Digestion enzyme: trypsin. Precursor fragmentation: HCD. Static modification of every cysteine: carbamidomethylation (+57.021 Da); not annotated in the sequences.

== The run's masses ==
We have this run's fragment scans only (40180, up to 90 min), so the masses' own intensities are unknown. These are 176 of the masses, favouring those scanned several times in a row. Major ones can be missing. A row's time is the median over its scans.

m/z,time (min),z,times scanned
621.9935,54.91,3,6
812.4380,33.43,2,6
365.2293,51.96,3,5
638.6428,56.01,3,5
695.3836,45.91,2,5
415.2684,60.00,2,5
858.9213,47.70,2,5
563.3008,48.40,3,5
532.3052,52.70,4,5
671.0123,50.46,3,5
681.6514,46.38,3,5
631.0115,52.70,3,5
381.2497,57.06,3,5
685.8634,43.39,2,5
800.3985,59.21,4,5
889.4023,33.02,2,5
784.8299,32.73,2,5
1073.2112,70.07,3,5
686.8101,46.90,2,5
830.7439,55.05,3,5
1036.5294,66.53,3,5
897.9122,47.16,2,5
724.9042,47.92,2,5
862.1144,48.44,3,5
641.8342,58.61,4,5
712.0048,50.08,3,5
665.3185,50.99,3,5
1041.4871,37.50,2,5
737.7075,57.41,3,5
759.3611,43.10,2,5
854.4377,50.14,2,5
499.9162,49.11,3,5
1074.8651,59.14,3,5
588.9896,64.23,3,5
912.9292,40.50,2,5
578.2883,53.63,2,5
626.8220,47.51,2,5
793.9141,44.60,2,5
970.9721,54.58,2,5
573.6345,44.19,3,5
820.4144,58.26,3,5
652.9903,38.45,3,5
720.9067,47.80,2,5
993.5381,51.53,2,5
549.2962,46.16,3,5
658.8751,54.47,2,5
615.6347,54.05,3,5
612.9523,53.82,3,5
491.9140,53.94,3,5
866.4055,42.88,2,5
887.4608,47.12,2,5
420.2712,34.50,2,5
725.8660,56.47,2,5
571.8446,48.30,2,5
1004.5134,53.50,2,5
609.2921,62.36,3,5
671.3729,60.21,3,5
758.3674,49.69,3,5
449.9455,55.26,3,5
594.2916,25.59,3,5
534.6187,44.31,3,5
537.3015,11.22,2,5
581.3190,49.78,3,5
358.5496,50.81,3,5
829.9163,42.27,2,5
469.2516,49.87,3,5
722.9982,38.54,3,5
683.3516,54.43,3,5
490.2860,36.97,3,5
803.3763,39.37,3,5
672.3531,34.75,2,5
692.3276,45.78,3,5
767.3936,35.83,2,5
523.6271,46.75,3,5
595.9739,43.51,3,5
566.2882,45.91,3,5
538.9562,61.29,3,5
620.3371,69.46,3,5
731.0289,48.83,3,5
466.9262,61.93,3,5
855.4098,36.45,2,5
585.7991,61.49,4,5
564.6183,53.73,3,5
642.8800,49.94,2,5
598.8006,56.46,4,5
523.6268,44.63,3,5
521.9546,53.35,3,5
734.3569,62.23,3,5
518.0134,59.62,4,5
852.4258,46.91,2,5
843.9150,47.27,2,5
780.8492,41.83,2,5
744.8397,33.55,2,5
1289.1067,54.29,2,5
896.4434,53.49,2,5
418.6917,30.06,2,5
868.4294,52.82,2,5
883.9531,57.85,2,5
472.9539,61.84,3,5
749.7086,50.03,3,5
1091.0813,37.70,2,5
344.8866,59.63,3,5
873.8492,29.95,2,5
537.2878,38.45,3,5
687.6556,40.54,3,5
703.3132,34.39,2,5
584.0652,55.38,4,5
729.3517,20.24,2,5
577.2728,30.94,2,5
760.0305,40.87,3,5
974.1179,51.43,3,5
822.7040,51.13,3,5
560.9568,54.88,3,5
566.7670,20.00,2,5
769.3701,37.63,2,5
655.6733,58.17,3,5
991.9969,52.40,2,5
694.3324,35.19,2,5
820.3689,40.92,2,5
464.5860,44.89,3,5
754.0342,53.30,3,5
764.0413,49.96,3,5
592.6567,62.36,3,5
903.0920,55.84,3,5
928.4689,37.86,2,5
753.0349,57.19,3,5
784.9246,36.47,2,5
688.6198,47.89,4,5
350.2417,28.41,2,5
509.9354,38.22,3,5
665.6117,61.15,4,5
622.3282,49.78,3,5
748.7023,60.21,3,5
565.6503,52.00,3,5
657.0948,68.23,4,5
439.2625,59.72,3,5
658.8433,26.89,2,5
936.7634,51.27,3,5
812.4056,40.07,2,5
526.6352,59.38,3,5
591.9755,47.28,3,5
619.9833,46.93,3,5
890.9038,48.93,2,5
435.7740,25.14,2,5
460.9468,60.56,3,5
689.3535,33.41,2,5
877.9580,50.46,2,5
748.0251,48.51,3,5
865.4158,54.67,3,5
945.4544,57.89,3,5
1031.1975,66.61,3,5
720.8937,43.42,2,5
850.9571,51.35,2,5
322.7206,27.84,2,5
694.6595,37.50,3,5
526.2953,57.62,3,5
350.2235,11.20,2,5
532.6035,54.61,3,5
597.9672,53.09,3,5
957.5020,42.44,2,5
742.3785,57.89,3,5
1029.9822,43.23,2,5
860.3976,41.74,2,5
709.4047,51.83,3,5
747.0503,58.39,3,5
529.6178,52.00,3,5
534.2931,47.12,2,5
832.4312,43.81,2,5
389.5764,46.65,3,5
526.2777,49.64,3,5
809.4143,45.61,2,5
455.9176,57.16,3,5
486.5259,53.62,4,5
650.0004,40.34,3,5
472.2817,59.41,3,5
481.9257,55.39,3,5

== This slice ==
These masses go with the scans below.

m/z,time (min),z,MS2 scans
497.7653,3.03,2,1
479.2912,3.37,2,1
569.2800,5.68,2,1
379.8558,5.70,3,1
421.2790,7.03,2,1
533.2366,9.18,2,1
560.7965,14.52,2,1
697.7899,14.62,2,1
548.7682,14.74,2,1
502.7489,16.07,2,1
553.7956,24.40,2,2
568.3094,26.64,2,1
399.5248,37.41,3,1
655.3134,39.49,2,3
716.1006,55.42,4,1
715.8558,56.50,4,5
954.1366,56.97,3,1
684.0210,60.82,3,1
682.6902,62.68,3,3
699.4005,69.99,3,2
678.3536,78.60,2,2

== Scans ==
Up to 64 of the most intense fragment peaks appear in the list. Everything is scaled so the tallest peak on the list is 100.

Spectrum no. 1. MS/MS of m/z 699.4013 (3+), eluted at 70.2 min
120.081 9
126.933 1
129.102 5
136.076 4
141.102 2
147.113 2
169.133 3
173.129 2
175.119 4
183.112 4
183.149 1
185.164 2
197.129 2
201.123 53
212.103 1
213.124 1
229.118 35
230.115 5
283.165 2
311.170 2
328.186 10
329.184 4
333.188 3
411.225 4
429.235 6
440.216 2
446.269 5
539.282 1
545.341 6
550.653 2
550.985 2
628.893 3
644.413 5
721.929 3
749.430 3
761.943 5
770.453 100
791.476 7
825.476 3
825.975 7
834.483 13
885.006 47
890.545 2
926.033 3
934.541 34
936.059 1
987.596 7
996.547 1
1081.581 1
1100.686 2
Matched peaks: immonium F at 120.081 | int PV-CO at 169.133 | y1 at 175.119 | int PV at 197.129 | a2 at 201.123 | int TQ-H2O at 212.103 | b2 at 229.118 | int TQ at 230.115 | int VTQ-H2O at 311.170 | b3 at 328.186 | int VTQ at 329.184 | y3 at 333.188 | b4-H2O at 411.225 | b4 at 429.235 | y4 at 446.269 | b5-H2O at 539.282 | y5 at 545.341 | y11(2+) at 628.893 | y6 at 644.413 | y13(2+) at 721.929 | y14-NH3(2+) at 761.943 | y14(2+) at 770.453 | y7 at 791.476 | y15-H2O(2+) at 825.476 | y15(2+) at 834.483 | y16(2+) at 885.006 | y8 at 890.545 | y17-NH3(2+) at 926.033 | y17(2+) at 934.541 | y9 at 987.596 | y10 at 1100.686
ID: DIVTQPGERLPVFVVLASR
Reliability: high, 99%

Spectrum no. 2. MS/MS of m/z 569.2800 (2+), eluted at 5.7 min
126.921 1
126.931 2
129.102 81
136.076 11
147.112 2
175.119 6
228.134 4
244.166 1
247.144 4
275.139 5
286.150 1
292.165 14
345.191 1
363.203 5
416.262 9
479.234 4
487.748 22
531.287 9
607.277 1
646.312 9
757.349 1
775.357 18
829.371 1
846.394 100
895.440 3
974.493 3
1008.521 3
Matched peaks: immonium Y at 136.076 | y1 at 175.119 | b2-NH3 at 275.139 | y2-NH3 at 286.150 | b2 at 292.165 | b3-H2O at 345.191 | b3 at 363.203 | y3 at 416.262 | y8-NH3(2+) at 479.234 | y8(2+) at 487.748 | y4 at 531.287 | b5 at 607.277 | y5 at 646.312 | y6-H2O at 757.349 | y6 at 775.357 | y7-NH3 at 829.371 | y7 at 846.394 | y8 at 974.493
ID: YKAEDDLQR
Reliability: high, 99%

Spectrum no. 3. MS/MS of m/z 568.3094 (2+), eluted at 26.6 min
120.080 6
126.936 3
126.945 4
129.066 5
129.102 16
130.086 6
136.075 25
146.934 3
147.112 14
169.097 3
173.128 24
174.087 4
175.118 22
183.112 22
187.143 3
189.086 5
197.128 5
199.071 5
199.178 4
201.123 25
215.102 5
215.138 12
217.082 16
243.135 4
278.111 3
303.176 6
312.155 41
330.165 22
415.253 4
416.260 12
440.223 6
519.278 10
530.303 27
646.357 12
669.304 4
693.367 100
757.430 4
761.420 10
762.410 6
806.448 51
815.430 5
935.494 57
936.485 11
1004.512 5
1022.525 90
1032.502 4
Matched peaks: immonium Y at 136.075 | a2 at 173.128 | y1 at 175.118 | b2-H2O at 183.112 | int SE-CO at 189.086 | int SE-H2O at 199.071 | b2 at 201.123 | int EI-CO at 215.138 | int SE at 217.082 | int EI at 243.135 | int YN at 278.111 | y2 at 303.176 | b3-H2O at 312.155 | b3 at 330.165 | y3 at 416.260 | y4 at 530.303 | y5 at 693.367 | y6 at 806.448 | b7-H2O at 815.430 | y7 at 935.494 | y8-H2O at 1004.512 | y8 at 1022.525
ID: ISEIYNIQR
Reliability: high, 99%

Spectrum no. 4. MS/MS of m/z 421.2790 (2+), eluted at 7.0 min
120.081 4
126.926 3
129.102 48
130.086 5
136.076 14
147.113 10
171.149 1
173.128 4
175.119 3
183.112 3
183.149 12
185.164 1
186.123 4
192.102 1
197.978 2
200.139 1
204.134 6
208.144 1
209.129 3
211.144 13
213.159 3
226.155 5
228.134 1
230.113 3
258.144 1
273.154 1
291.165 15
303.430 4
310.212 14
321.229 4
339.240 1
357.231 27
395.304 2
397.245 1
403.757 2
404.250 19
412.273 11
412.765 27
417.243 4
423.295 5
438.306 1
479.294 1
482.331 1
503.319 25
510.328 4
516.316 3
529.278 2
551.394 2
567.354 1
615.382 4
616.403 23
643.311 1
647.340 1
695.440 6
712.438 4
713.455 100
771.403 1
Matched peaks: y1-H2O at 129.102 | y1-NH3 at 130.086 | y1 at 147.113 | int IV-CO at 185.164 | y2-H2O at 186.123 | y2 at 204.134 | b2-H2O at 208.144 | b2-NH3 at 209.129 | b4-NH3(2+) at 211.144 | int IV at 213.159 | b2 at 226.155 | int LSG at 258.144 | y3-H2O at 273.154 | y3 at 291.165 | int PIV at 310.212 | b3-H2O at 321.229 | b3 at 339.240 | y7(2+) at 357.231 | y4 at 404.250 | precursor-H2O(2+) at 412.273 | precursor-NH3(2+) at 412.765 | int PIVL at 423.295 | b4 at 438.306 | y5 at 503.319 | int PIVLS at 510.328 | b5 at 551.394 | int PIVLSG at 567.354 | y6 at 616.403 | b7 at 695.440 | y7 at 713.455
ID: KPIVLSGK
Reliability: high, 99%

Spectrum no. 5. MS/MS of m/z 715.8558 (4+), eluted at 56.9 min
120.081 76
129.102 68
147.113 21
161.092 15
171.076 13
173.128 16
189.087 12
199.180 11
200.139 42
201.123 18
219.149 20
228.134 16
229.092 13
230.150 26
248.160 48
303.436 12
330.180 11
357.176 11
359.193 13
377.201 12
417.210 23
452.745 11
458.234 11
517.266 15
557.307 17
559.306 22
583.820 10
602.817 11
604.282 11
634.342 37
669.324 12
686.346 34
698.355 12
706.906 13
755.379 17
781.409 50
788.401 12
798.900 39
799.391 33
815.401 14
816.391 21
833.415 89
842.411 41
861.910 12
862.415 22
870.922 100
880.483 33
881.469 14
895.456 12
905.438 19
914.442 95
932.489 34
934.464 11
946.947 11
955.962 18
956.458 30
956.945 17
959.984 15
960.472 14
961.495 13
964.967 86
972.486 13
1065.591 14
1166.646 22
Matched peaks: immonium F at 120.081 | y1-H2O at 129.102 | y1 at 147.113 | int TS-CO at 161.092 | int TS-H2O at 171.076 | int VT-CO at 173.128 | int TS at 189.087 | int VT at 201.123 | int NN at 229.092 | b2 at 230.150 | y2 at 248.160 | y3-H2O at 359.193 | y3 at 377.201 | b7(2+) at 417.210 | b4 at 458.234 | b9(2+) at 517.266 | b5 at 557.307 | y5-H2O at 559.306 | y11(2+) at 583.820 | y6 at 634.342 | b6-NH3 at 669.324 | b6 at 686.346 | y13(2+) at 698.355 | y14(2+) at 755.379 | y7 at 781.409 | y15(2+) at 798.900 | b7-H2O at 815.401 | b7-NH3 at 816.391 | b7 at 833.415 | y16(2+) at 842.411 | y17-H2O(2+) at 861.910 | y17-NH3(2+) at 862.415 | y17(2+) at 870.922 | y8 at 880.483 | b26(3+) at 905.438 | y18(2+) at 914.442 | b8 at 932.489 | y19-H2O(2+) at 955.962 | y19-NH3(2+) at 956.458 | y19(2+) at 964.967 | y10 at 1065.591 | y11 at 1166.646
ID: TKNNVEFVTSGSSNNDTGKVFGSLETK
Reliability: high, 99%

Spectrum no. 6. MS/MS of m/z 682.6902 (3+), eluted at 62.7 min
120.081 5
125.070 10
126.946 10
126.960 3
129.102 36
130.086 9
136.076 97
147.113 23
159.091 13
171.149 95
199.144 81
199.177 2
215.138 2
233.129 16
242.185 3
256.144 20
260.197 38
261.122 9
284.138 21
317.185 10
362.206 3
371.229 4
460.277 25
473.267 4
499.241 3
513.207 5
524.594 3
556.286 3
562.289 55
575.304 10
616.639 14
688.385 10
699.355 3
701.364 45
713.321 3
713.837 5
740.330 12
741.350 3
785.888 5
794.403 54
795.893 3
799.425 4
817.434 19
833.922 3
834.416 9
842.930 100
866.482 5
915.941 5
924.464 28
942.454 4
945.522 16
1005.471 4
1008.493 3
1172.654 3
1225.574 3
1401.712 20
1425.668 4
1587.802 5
Matched peaks: y1-H2O at 129.102 | y1-NH3 at 130.086 | immonium Y at 136.076 | y1 at 147.113 | immonium W at 159.091 | a2 at 171.149 | b2 at 199.144 | int YP-CO at 233.129 | y2-H2O at 242.185 | int PW-CO at 256.144 | y2 at 260.197 | int YP at 261.122 | int PW at 284.138 | b3 at 362.206 | y3-H2O at 371.229 | y4 at 460.277 | y8(2+) at 473.267 | int PWGGD at 513.207 | y15(3+) at 562.289 | y5 at 575.304 | y16(3+) at 616.639 | y6 at 688.385 | y13(2+) at 701.364 | y14-NH3(2+) at 785.888 | y14(2+) at 794.403 | y7-H2O at 799.425 | y7 at 817.434 | y15-H2O(2+) at 833.922 | y15-NH3(2+) at 834.416 | y15(2+) at 842.930 | y16-NH3(2+) at 915.941 | y16(2+) at 924.464 | y8 at 945.522 | y10 at 1172.654 | y13 at 1401.712 | y14 at 1587.802
ID: VVYPWGGDNIKEIDAELK
Reliability: high, 99%

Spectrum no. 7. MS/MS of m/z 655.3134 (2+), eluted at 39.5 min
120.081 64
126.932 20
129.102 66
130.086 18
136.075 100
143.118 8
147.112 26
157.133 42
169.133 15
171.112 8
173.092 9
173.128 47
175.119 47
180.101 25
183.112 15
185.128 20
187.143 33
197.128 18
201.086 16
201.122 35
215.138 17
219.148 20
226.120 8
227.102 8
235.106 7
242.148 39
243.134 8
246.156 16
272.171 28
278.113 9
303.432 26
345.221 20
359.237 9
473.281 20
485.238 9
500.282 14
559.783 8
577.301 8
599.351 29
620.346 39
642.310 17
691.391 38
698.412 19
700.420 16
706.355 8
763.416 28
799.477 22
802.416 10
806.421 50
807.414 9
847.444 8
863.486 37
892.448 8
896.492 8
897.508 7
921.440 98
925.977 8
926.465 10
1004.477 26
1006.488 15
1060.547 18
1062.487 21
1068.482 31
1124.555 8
Matched peaks: immonium F at 120.081 | y1 at 175.119 | b3 at 242.148 | y2 at 246.156 | y3 at 359.237 | y4 at 473.281 | y5 at 620.346 | y6 at 691.391 | y7 at 806.421 | y8 at 921.440 | y9-CH4SO at 1004.477 | y9 at 1068.482
ID: AGLM[Oxidation]DDAFNLAR
Reliability: high, 99%

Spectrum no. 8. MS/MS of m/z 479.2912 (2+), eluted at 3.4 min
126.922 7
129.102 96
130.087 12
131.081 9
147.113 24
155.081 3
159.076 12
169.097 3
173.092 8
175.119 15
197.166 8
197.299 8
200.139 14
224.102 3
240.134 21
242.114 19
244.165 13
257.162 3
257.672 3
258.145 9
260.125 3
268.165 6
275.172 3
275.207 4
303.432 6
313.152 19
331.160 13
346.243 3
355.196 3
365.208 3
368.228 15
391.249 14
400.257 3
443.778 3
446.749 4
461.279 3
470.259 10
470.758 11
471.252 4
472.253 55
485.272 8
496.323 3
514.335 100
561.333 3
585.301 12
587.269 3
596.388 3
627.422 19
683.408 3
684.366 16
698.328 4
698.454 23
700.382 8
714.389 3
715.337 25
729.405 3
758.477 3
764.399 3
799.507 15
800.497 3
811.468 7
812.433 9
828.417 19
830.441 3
Matched peaks: y1-H2O at 129.102 | y1-NH3 at 130.087 | a2 at 131.081 | y1 at 147.113 | b2 at 159.076 | int PAA at 240.134 | b3-H2O at 242.114 | y5(2+) at 257.672 | b3 at 260.125 | y2 at 275.207 | b4-H2O at 313.152 | b4 at 331.160 | y3 at 346.243 | int PAAK at 368.228 | y8-H2O(2+) at 391.249 | y8(2+) at 400.257 | y9(2+) at 443.778 | y5 at 514.335 | y6 at 627.422 | y7 at 698.454 | y8 at 799.507 | b9 at 811.468
ID: ASTAIPAAKK
Reliability: high, 99%
Probable second peptide in the scan: KIQDPAER, 2+, precursor 478.76. Ions: y1 at 175.119 | y4 at 472.253 | b4 at 485.272 | y6 at 715.337 | y7 at 828.417

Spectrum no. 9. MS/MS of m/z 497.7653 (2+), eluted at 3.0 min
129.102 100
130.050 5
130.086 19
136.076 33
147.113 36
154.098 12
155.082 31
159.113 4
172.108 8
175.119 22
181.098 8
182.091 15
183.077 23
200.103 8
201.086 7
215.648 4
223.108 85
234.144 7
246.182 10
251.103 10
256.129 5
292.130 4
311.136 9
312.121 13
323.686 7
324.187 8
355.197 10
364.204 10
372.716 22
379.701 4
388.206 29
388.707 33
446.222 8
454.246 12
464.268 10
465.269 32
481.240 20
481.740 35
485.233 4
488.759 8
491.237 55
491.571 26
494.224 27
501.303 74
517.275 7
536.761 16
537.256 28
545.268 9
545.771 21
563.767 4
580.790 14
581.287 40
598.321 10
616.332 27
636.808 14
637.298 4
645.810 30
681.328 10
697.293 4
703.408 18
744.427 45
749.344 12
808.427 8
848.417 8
Matched peaks: y1-H2O at 129.102 | y1-NH3 at 130.086 | immonium Y at 136.076 | y1 at 147.113 | a2 at 223.108 | y2 at 246.182 | b2 at 251.103 | int PSA at 256.129 | int PSAV at 355.197 | y7-NH3(2+) at 364.204 | y7(2+) at 372.716 | y8(2+) at 454.246 | precursor-H2O(2+) at 488.759 | b4 at 494.224 | y5 at 501.303 | y6-H2O at 598.321 | y6 at 616.332 | y7 at 744.427 | b7 at 749.344 | b8 at 848.417
ID: SYKDPSAVK
Reliability: high, 99%

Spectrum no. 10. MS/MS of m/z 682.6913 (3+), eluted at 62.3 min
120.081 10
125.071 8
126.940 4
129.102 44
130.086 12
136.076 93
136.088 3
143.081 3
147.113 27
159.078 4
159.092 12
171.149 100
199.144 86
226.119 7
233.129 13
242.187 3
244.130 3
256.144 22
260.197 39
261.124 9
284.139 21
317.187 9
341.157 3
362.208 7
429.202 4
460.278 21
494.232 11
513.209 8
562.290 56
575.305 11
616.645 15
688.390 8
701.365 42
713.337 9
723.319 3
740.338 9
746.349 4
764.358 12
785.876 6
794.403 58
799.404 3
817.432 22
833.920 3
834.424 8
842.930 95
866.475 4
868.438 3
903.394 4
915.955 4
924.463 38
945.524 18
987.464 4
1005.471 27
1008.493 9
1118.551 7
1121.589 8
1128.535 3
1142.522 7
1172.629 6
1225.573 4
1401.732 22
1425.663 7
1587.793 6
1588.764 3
The same precursor as scan 6 and at about the same time. Shared peaks include scan 6's y13, y13(2+), y14, y14(2+), y15(2+), y15(3+), y16(2+) and y16(3+).
Matched peaks: y1-H2O at 129.102 | y1-NH3 at 130.086 | immonium Y at 136.076 | y1 at 147.113 | immonium W at 159.092 | a2 at 171.149 | b2 at 199.144 | int YP-CO at 233.129 | y2-H2O at 242.187 | int PW-CO at 256.144 | y2 at 260.197 | int YP at 261.124 | int PW at 284.139 | b3 at 362.208 | int EIDA at 429.202 | y4 at 460.278 | int PWGGD at 513.209 | y15(3+) at 562.290 | y5 at 575.305 | y16(3+) at 616.645 | y6 at 688.390 | y13(2+) at 701.365 | y14(2+) at 794.403 | y7 at 817.432 | y15-H2O(2+) at 833.920 | y15-NH3(2+) at 834.424 | y15(2+) at 842.930 | y16-NH3(2+) at 915.955 | y16(2+) at 924.463 | y8 at 945.524 | y13 at 1401.732 | y14 at 1587.793
ID: VVYPWGGDNIKEIDAELK
Reliability: high, 99%

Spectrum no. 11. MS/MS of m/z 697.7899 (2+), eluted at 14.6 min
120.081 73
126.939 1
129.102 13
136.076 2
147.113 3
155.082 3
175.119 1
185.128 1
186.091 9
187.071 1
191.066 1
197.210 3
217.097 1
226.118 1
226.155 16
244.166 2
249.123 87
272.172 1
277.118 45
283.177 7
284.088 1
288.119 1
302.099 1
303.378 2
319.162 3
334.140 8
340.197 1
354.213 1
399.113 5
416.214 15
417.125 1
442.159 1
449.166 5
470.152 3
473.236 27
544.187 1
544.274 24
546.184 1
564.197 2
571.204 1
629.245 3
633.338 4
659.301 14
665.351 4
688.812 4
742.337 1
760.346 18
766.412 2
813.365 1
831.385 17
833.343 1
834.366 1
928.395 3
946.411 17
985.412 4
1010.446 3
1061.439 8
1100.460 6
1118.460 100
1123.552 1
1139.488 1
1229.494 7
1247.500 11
Matched peaks: immonium F at 120.081 | int GP at 155.082 | int EG at 187.071 | y2 at 191.066 | int AGP at 226.118 | int PK at 226.155 | a2 at 249.123 | b2 at 277.118 | int GPK at 283.177 | int EGD-H2O at 284.088 | int DAT at 288.119 | int EGD at 302.099 | y3 at 319.162 | b3 at 334.140 | int GPKG at 340.197 | int AGPK at 354.213 | y4 at 416.214 | int EGDD at 417.125 | b4 at 449.166 | y5 at 473.236 | y6 at 544.274 | b5-H2O at 546.184 | b5 at 564.197 | y7 at 659.301 | y8-H2O at 742.337 | y8 at 760.346 | y9 at 831.385 | y10-H2O at 928.395 | y10 at 946.411 | y11 at 1061.439 | y12 at 1118.460 | y13-H2O at 1229.494 | y13 at 1247.500
ID: FEGDDATDAGPKGD
Reliability: high, 99%

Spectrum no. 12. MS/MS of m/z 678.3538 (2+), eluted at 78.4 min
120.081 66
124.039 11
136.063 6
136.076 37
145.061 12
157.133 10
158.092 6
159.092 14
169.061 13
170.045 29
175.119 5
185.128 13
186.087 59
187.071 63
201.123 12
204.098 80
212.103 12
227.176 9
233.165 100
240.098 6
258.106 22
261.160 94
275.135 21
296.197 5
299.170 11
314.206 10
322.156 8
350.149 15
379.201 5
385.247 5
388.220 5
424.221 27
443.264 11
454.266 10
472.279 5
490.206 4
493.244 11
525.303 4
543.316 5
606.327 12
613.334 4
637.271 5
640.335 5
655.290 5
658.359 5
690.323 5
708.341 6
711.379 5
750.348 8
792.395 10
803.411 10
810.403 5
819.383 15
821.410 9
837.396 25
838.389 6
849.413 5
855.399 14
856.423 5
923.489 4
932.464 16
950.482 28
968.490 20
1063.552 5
Matched peaks: immonium F at 120.081 | immonium Y at 136.076 | int LA-CO at 157.133 | immonium W at 159.092 | int LA at 185.128 | y2-H2O at 186.087 | y2-NH3 at 187.071 | int SL at 201.123 | y2 at 204.098 | int LL at 227.176 | a2 at 233.165 | y3-NH3 at 258.106 | b2 at 261.160 | y3 at 275.135 | int SLL-H2O at 296.197 | int LAN at 299.170 | int SLL at 314.206 | int YW-CO at 322.156 | int YW at 350.149 | int SLLA at 385.247 | y4 at 388.220 | b3 at 424.221 | b7-H2O at 837.396 | b7 at 855.399 | b8-H2O at 950.482 | b8 at 968.490 | b9-H2O at 1063.552
ID: IFYWGTSLLANA
Reliability: high, 99%

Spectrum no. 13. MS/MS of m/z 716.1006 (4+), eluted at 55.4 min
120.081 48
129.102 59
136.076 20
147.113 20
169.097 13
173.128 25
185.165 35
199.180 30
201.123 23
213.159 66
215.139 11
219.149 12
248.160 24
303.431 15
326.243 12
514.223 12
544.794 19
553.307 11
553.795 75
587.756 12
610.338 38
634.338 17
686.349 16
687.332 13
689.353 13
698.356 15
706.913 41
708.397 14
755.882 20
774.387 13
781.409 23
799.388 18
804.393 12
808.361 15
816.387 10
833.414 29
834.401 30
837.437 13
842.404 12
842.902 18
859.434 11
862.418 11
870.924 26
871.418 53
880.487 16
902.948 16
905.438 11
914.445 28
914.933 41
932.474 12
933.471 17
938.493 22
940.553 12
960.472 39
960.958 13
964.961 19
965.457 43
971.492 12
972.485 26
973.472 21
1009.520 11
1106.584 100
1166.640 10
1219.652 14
Relative to scan 5, the neutral mass is about 0.98 Da heavier. Shared peaks include scan 5's b8, y1, y2, y6, y7, y8, y11 and y13(2+). Moved by the same mass, divided by the ion's charge: scan 5's y14(2+) to 755.882, y15(2+) to 799.388, y16(2+) to 842.902, y17(2+) to 871.418, y18(2+) to 914.933.
Matched peaks: immonium F at 120.081 | y1-H2O at 129.102 | y1 at 147.113 | y2 at 248.160 | y6 at 634.338 | b6 at 686.349 | y13-H2O(2+) at 689.353 | y13(2+) at 698.356 | y14(2+) at 755.882 | y7 at 781.409 | y15(2+) at 799.388 | b7-NH3 at 816.387 | b7 at 833.414 | y16-NH3(2+) at 834.401 | y16(2+) at 842.902 | y17-H2O(2+) at 862.418 | y17(2+) at 871.418 | y8 at 880.487 | y18(2+) at 914.933 | b8 at 932.474 | y19(2+) at 965.457 | y11 at 1166.640
ID: TKNNVEFVTSGSSN[Deamidated]NDTGKVFGSLETK
Reliability: fairly high, 85%
Also possible: TKNNVEFVTSGSSNN[Deamidated]DTGKVFGSLETK (very low, 10%)
Positional isomers that this scan does not fully resolve.

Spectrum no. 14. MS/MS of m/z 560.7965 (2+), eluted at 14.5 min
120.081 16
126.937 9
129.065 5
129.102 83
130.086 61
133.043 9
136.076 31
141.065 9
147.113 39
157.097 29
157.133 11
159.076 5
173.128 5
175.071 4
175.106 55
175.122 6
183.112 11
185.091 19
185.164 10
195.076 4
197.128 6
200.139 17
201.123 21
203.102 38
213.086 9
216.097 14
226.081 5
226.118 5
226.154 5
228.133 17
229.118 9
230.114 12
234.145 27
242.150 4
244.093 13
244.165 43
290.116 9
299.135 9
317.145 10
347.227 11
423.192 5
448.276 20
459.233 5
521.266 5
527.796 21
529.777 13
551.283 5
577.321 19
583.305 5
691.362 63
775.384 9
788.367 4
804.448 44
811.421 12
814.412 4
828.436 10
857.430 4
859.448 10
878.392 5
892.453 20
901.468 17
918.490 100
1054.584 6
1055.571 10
Matched peaks: y1-H2O at 129.102 | y1-NH3 at 130.086 | y1 at 147.113 | int LS-CO at 173.128 | a2 at 175.106 | int LS-H2O at 183.112 | b2-H2O at 185.091 | int NL-CO at 200.139 | int LS at 201.123 | b2 at 203.102 | int TN at 216.097 | int NE-H2O at 226.081 | int NL at 228.133 | y2 at 234.145 | int NE at 244.093 | b3-H2O at 299.135 | b3 at 317.145 | y3 at 347.227 | y4 at 448.276 | y5 at 577.321 | y6 at 691.362 | y7 at 804.448 | y8-NH3 at 901.468 | y8 at 918.490
ID: TTNLNETLSK
Reliability: high, 99%

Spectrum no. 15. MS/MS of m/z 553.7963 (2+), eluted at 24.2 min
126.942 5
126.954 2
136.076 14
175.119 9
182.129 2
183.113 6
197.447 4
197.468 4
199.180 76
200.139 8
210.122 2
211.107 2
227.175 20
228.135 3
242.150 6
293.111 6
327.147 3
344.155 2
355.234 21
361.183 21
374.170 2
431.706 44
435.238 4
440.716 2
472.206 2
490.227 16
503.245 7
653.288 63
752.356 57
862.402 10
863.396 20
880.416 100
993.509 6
Matched peaks: immonium Y at 136.076 | y1 at 175.119 | a2 at 199.180 | int QV-CO at 200.139 | b2 at 227.175 | int QV at 228.135 | int IQ at 242.150 | int YE at 293.111 | y5(2+) at 327.147 | y3-NH3 at 344.155 | b3 at 355.234 | y3 at 361.183 | y7-H2O(2+) at 431.706 | y7(2+) at 440.716 | y4 at 490.227 | y5 at 653.288 | y6 at 752.356 | y7-H2O at 862.402 | y7-NH3 at 863.396 | y7 at 880.416 | y8 at 993.509
ID: LIQVYEGER
Reliability: high, 99%

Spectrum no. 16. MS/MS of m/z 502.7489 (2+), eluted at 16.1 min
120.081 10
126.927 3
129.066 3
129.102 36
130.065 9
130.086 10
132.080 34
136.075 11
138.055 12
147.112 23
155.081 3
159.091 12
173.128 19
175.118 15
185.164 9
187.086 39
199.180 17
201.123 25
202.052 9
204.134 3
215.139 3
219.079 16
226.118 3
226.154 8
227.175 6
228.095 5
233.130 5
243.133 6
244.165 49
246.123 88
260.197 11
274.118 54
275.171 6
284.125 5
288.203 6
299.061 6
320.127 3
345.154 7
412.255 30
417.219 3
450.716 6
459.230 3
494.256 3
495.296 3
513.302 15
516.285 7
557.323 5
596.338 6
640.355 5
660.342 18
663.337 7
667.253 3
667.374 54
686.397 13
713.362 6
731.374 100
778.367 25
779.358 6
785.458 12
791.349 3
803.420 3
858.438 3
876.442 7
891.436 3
Matched peaks: y1-H2O at 129.102 | y1-NH3 at 130.086 | y1 at 147.112 | immonium W at 159.091 | y2-H2O at 226.154 | y2 at 244.165 | a2 at 246.123 | b2 at 274.118 | int AM[Oxidation]T at 320.127 | b3 at 345.154 | y4 at 412.255 | y8-NH3(2+) at 450.716 | y8(2+) at 459.230 | y5-H2O at 495.296 | y5 at 513.302 | y6-CH4SO at 596.338 | y6 at 660.342 | y7-CH4SO at 667.374 | y7-H2O at 713.362 | y7 at 731.374
ID: SWAM[Oxidation]TPAPK
Reliability: high, 99%
Probable second peptide in the scan: AM[Oxidation]VGIVAGGGR, 2+, precursor 502.27. Ions: y1 at 175.118 | b2 at 219.079 | y5 at 417.219 | y6 at 516.285 | y8 at 686.397 | y9 at 785.458

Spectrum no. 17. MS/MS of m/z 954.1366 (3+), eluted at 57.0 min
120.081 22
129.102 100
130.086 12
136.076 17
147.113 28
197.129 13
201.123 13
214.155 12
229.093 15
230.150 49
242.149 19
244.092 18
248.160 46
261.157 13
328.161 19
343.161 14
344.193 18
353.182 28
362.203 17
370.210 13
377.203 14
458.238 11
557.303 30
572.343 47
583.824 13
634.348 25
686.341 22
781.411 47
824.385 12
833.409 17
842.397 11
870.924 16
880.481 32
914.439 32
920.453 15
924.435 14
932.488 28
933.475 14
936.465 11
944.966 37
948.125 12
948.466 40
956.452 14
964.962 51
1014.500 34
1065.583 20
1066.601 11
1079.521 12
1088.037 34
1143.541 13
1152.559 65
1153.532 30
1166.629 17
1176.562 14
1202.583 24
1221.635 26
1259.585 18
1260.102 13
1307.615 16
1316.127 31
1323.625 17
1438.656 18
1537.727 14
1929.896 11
Same neutral mass as scan 5, at another charge and at about the same time. The peaks in common include scan 5's y8, y10, y11, y11(2+), y16(2+), y17(2+), y18(2+) and y19(2+).
Matched peaks: immonium F at 120.081 | y1-H2O at 129.102 | y1-NH3 at 130.086 | y1 at 147.113 | int VT at 201.123 | int NN at 229.093 | b2 at 230.150 | y2 at 248.160 | int NNV at 328.161 | int NVE at 343.161 | b3 at 344.193 | y3 at 377.203 | b4 at 458.238 | b5 at 557.303 | y11(2+) at 583.824 | y6 at 634.348 | b6 at 686.341 | y7 at 781.411 | b7 at 833.409 | y16(2+) at 842.397 | y17(2+) at 870.924 | y8 at 880.481 | y18(2+) at 914.439 | y26(3+) at 920.453 | b8 at 932.488 | precursor-H2O(3+) at 948.125 | precursor-NH3(3+) at 948.466 | y19-NH3(2+) at 956.452 | y19(2+) at 964.962 | y20(2+) at 1014.500 | y10 at 1065.583 | y21-NH3(2+) at 1079.521 | y21(2+) at 1088.037 | y22-H2O(2+) at 1143.541 | y22(2+) at 1152.559 | y11 at 1166.629 | y25-NH3(2+) at 1307.615 | y25(2+) at 1316.127
ID: TKNNVEFVTSGSSNNDTGKVFGSLETK
Reliability: high, 99%
Probable second peptide in the scan: QLQVDFSNESWPITGGK, 2+, precursor 953.47. Ions: b2 at 242.149 | y3 at 261.157 | y4 at 362.203 | b3 at 370.210 | y6 at 572.343

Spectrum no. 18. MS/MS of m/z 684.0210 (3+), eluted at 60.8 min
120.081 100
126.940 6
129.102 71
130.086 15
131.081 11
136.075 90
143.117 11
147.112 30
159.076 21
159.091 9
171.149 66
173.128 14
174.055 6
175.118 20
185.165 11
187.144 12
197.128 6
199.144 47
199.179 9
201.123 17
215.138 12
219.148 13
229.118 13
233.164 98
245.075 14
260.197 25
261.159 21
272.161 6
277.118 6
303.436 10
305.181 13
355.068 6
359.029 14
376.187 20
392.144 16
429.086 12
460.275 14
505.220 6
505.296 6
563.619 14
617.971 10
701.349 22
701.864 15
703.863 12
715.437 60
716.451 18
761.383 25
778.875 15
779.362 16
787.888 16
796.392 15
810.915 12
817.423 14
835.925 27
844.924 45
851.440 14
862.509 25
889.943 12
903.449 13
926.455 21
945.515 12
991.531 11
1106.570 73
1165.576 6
Matched peaks: y1-H2O at 129.102 | y1-NH3 at 130.086 | immonium Y at 136.075 | y1 at 147.112 | immonium W at 159.091 | a2 at 171.149 | b2 at 199.144 | y2 at 260.197 | y4 at 460.275 | y15(3+) at 563.619 | y16(3+) at 617.971 | y14-NH3(2+) at 787.888 | y14(2+) at 796.392 | y7 at 817.423 | y15-H2O(2+) at 835.925 | y15(2+) at 844.924 | y16(2+) at 926.455 | y8 at 945.515
ID: VVYPW[Trp->Kynurenin]GGDNIKEIDAELK
Reliability: low, 40%
Also possible: another sequence or form (low, 60%)

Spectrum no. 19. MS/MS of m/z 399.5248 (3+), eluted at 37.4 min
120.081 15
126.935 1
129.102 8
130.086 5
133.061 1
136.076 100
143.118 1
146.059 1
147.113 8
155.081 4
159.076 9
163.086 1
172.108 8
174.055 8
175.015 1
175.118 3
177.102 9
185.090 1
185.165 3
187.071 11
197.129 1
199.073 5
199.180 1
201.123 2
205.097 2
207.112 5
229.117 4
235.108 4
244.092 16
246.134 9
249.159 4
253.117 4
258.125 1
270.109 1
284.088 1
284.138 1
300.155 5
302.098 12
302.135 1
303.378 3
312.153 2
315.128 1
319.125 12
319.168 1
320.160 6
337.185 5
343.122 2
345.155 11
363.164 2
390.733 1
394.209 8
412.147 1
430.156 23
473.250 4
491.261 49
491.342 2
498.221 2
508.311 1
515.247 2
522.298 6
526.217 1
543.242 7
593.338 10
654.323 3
Matched peaks: y1-H2O at 129.102 | y1-NH3 at 130.086 | immonium Y at 136.076 | y1 at 147.113 | int PG at 155.081 | a2 at 159.076 | b2 at 187.071 | int DQ at 244.092 | y4(2+) at 246.134 | b3-H2O at 284.088 | b3 at 302.098 | int ADQ at 315.128 | y2-NH3 at 320.160 | y2 at 337.185 | int PGW[Trp->Kynurenin] at 345.155 | y3 at 394.209 | b4-H2O at 412.147 | b4 at 430.156 | y4-H2O at 473.250 | y4 at 491.261 | a5 at 515.247 | b5-NH3 at 526.217 | b5 at 543.242 | y5 at 654.323
ID: DADQIYPGW[Trp->Kynurenin]K
Reliability: fairly high, 90%

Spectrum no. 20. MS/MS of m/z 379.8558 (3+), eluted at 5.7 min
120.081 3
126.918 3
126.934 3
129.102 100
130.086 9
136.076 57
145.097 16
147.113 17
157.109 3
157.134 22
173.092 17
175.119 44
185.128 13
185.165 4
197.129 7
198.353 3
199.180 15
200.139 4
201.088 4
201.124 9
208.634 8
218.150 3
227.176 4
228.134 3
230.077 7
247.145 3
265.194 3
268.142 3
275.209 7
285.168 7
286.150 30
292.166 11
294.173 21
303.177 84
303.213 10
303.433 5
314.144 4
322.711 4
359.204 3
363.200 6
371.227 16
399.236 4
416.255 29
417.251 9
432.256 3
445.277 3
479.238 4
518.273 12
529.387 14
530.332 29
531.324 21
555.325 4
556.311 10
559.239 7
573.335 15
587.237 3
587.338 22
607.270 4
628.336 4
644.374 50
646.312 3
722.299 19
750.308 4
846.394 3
Same neutral mass as scan 2, at another charge and at about the same time. Shared peaks include scan 2's b2, b3, b5, y1, y5 and y7.
Matched peaks: immonium Y at 136.076 | y1-H2O at 157.109 | y1 at 175.119 | y3(2+) at 208.634 | y2-H2O at 285.168 | y2-NH3 at 286.150 | b2 at 292.166 | y2 at 303.177 | b3 at 363.200 | y3-NH3 at 399.236 | y8-NH3(2+) at 479.238 | b5 at 607.270 | y5 at 646.312 | b6 at 722.299 | y7 at 846.394
ID: YKAEDDLQR
Reliability: high, 99%

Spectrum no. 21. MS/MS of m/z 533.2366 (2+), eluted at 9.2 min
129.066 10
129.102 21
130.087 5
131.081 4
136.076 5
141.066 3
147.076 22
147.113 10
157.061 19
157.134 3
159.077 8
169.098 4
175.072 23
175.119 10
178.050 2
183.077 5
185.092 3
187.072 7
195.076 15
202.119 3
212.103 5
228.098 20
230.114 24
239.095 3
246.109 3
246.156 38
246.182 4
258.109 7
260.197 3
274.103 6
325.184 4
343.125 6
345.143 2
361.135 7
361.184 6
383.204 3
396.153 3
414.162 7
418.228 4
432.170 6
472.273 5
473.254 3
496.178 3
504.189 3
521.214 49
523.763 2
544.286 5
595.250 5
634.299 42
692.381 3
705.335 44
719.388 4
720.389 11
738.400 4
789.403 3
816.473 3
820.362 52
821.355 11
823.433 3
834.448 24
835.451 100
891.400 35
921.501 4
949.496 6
Matched peaks: int SA-CO at 131.081 | int SA-H2O at 141.066 | a2 at 147.076 | b2-H2O at 157.061 | int SA at 159.077 | b2 at 175.072 | y1 at 175.119 | int AD at 187.072 | b3-H2O at 228.098 | b3 at 246.109 | y2 at 246.156 | int ADA at 258.109 | int SAD at 274.103 | b4-H2O at 343.125 | int SADA at 345.143 | b4 at 361.135 | y3 at 361.184 | b5-H2O at 414.162 | b5 at 432.170 | y4-NH3 at 504.189 | y4 at 521.214 | y5 at 634.299 | y6 at 705.335 | y7 at 820.362 | y8 at 891.400
ID: SSADAICDAR
Reliability: high, 99%

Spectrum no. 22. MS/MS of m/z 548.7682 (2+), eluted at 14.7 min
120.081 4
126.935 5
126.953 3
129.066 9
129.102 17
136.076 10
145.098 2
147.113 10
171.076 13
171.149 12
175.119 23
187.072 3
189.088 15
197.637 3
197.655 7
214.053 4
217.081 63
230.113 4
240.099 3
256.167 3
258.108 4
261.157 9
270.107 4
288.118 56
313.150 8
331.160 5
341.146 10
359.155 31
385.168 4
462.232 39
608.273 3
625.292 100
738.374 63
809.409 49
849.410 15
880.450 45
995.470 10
Matched peaks: immonium Y at 136.076 | y1 at 175.119 | int DA at 187.072 | a2 at 189.088 | b2 at 217.081 | int AAI at 256.167 | int DAA at 258.108 | b3-H2O at 270.107 | b3 at 288.118 | y5(2+) at 313.150 | a4 at 331.160 | b4-H2O at 341.146 | b4 at 359.155 | y4 at 462.232 | y5-NH3 at 608.273 | y5 at 625.292 | y6 at 738.374 | y7 at 809.409 | y8 at 880.450 | y9 at 995.470
ID: TDAAIYGTER
Reliability: high, 99%

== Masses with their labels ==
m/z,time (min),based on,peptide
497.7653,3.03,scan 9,SYKDPSAVK
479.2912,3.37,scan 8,ASTAIPAAKK
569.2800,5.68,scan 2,YKAEDDLQR
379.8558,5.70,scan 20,YKAEDDLQR
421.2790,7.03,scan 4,KPIVLSGK
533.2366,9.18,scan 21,SSADAICDAR
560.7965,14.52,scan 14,TTNLNETLSK
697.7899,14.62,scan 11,FEGDDATDAGPKGD
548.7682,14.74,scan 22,TDAAIYGTER
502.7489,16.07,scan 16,SWAM[Oxidation]TPAPK
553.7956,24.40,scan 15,LIQVYEGER
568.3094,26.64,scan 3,ISEIYNIQR
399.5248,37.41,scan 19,DADQIYPGW[Trp->Kynurenin]K
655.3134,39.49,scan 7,AGLM[Oxidation]DDAFNLAR
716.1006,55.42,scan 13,TKNNVEFVTSGSSN[Deamidated]NDTGKVFGSLETK (site uncertain)
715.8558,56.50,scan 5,TKNNVEFVTSGSSNNDTGKVFGSLETK
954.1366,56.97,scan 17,TKNNVEFVTSGSSNNDTGKVFGSLETK
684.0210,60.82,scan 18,VVYPW[Trp->Kynurenin]GGDNIKEIDAELK (only a guess)
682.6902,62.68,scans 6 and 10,VVYPWGGDNIKEIDAELK
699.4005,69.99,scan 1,DIVTQPGERLPVFVVLASR
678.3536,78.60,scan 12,IFYWGTSLLANA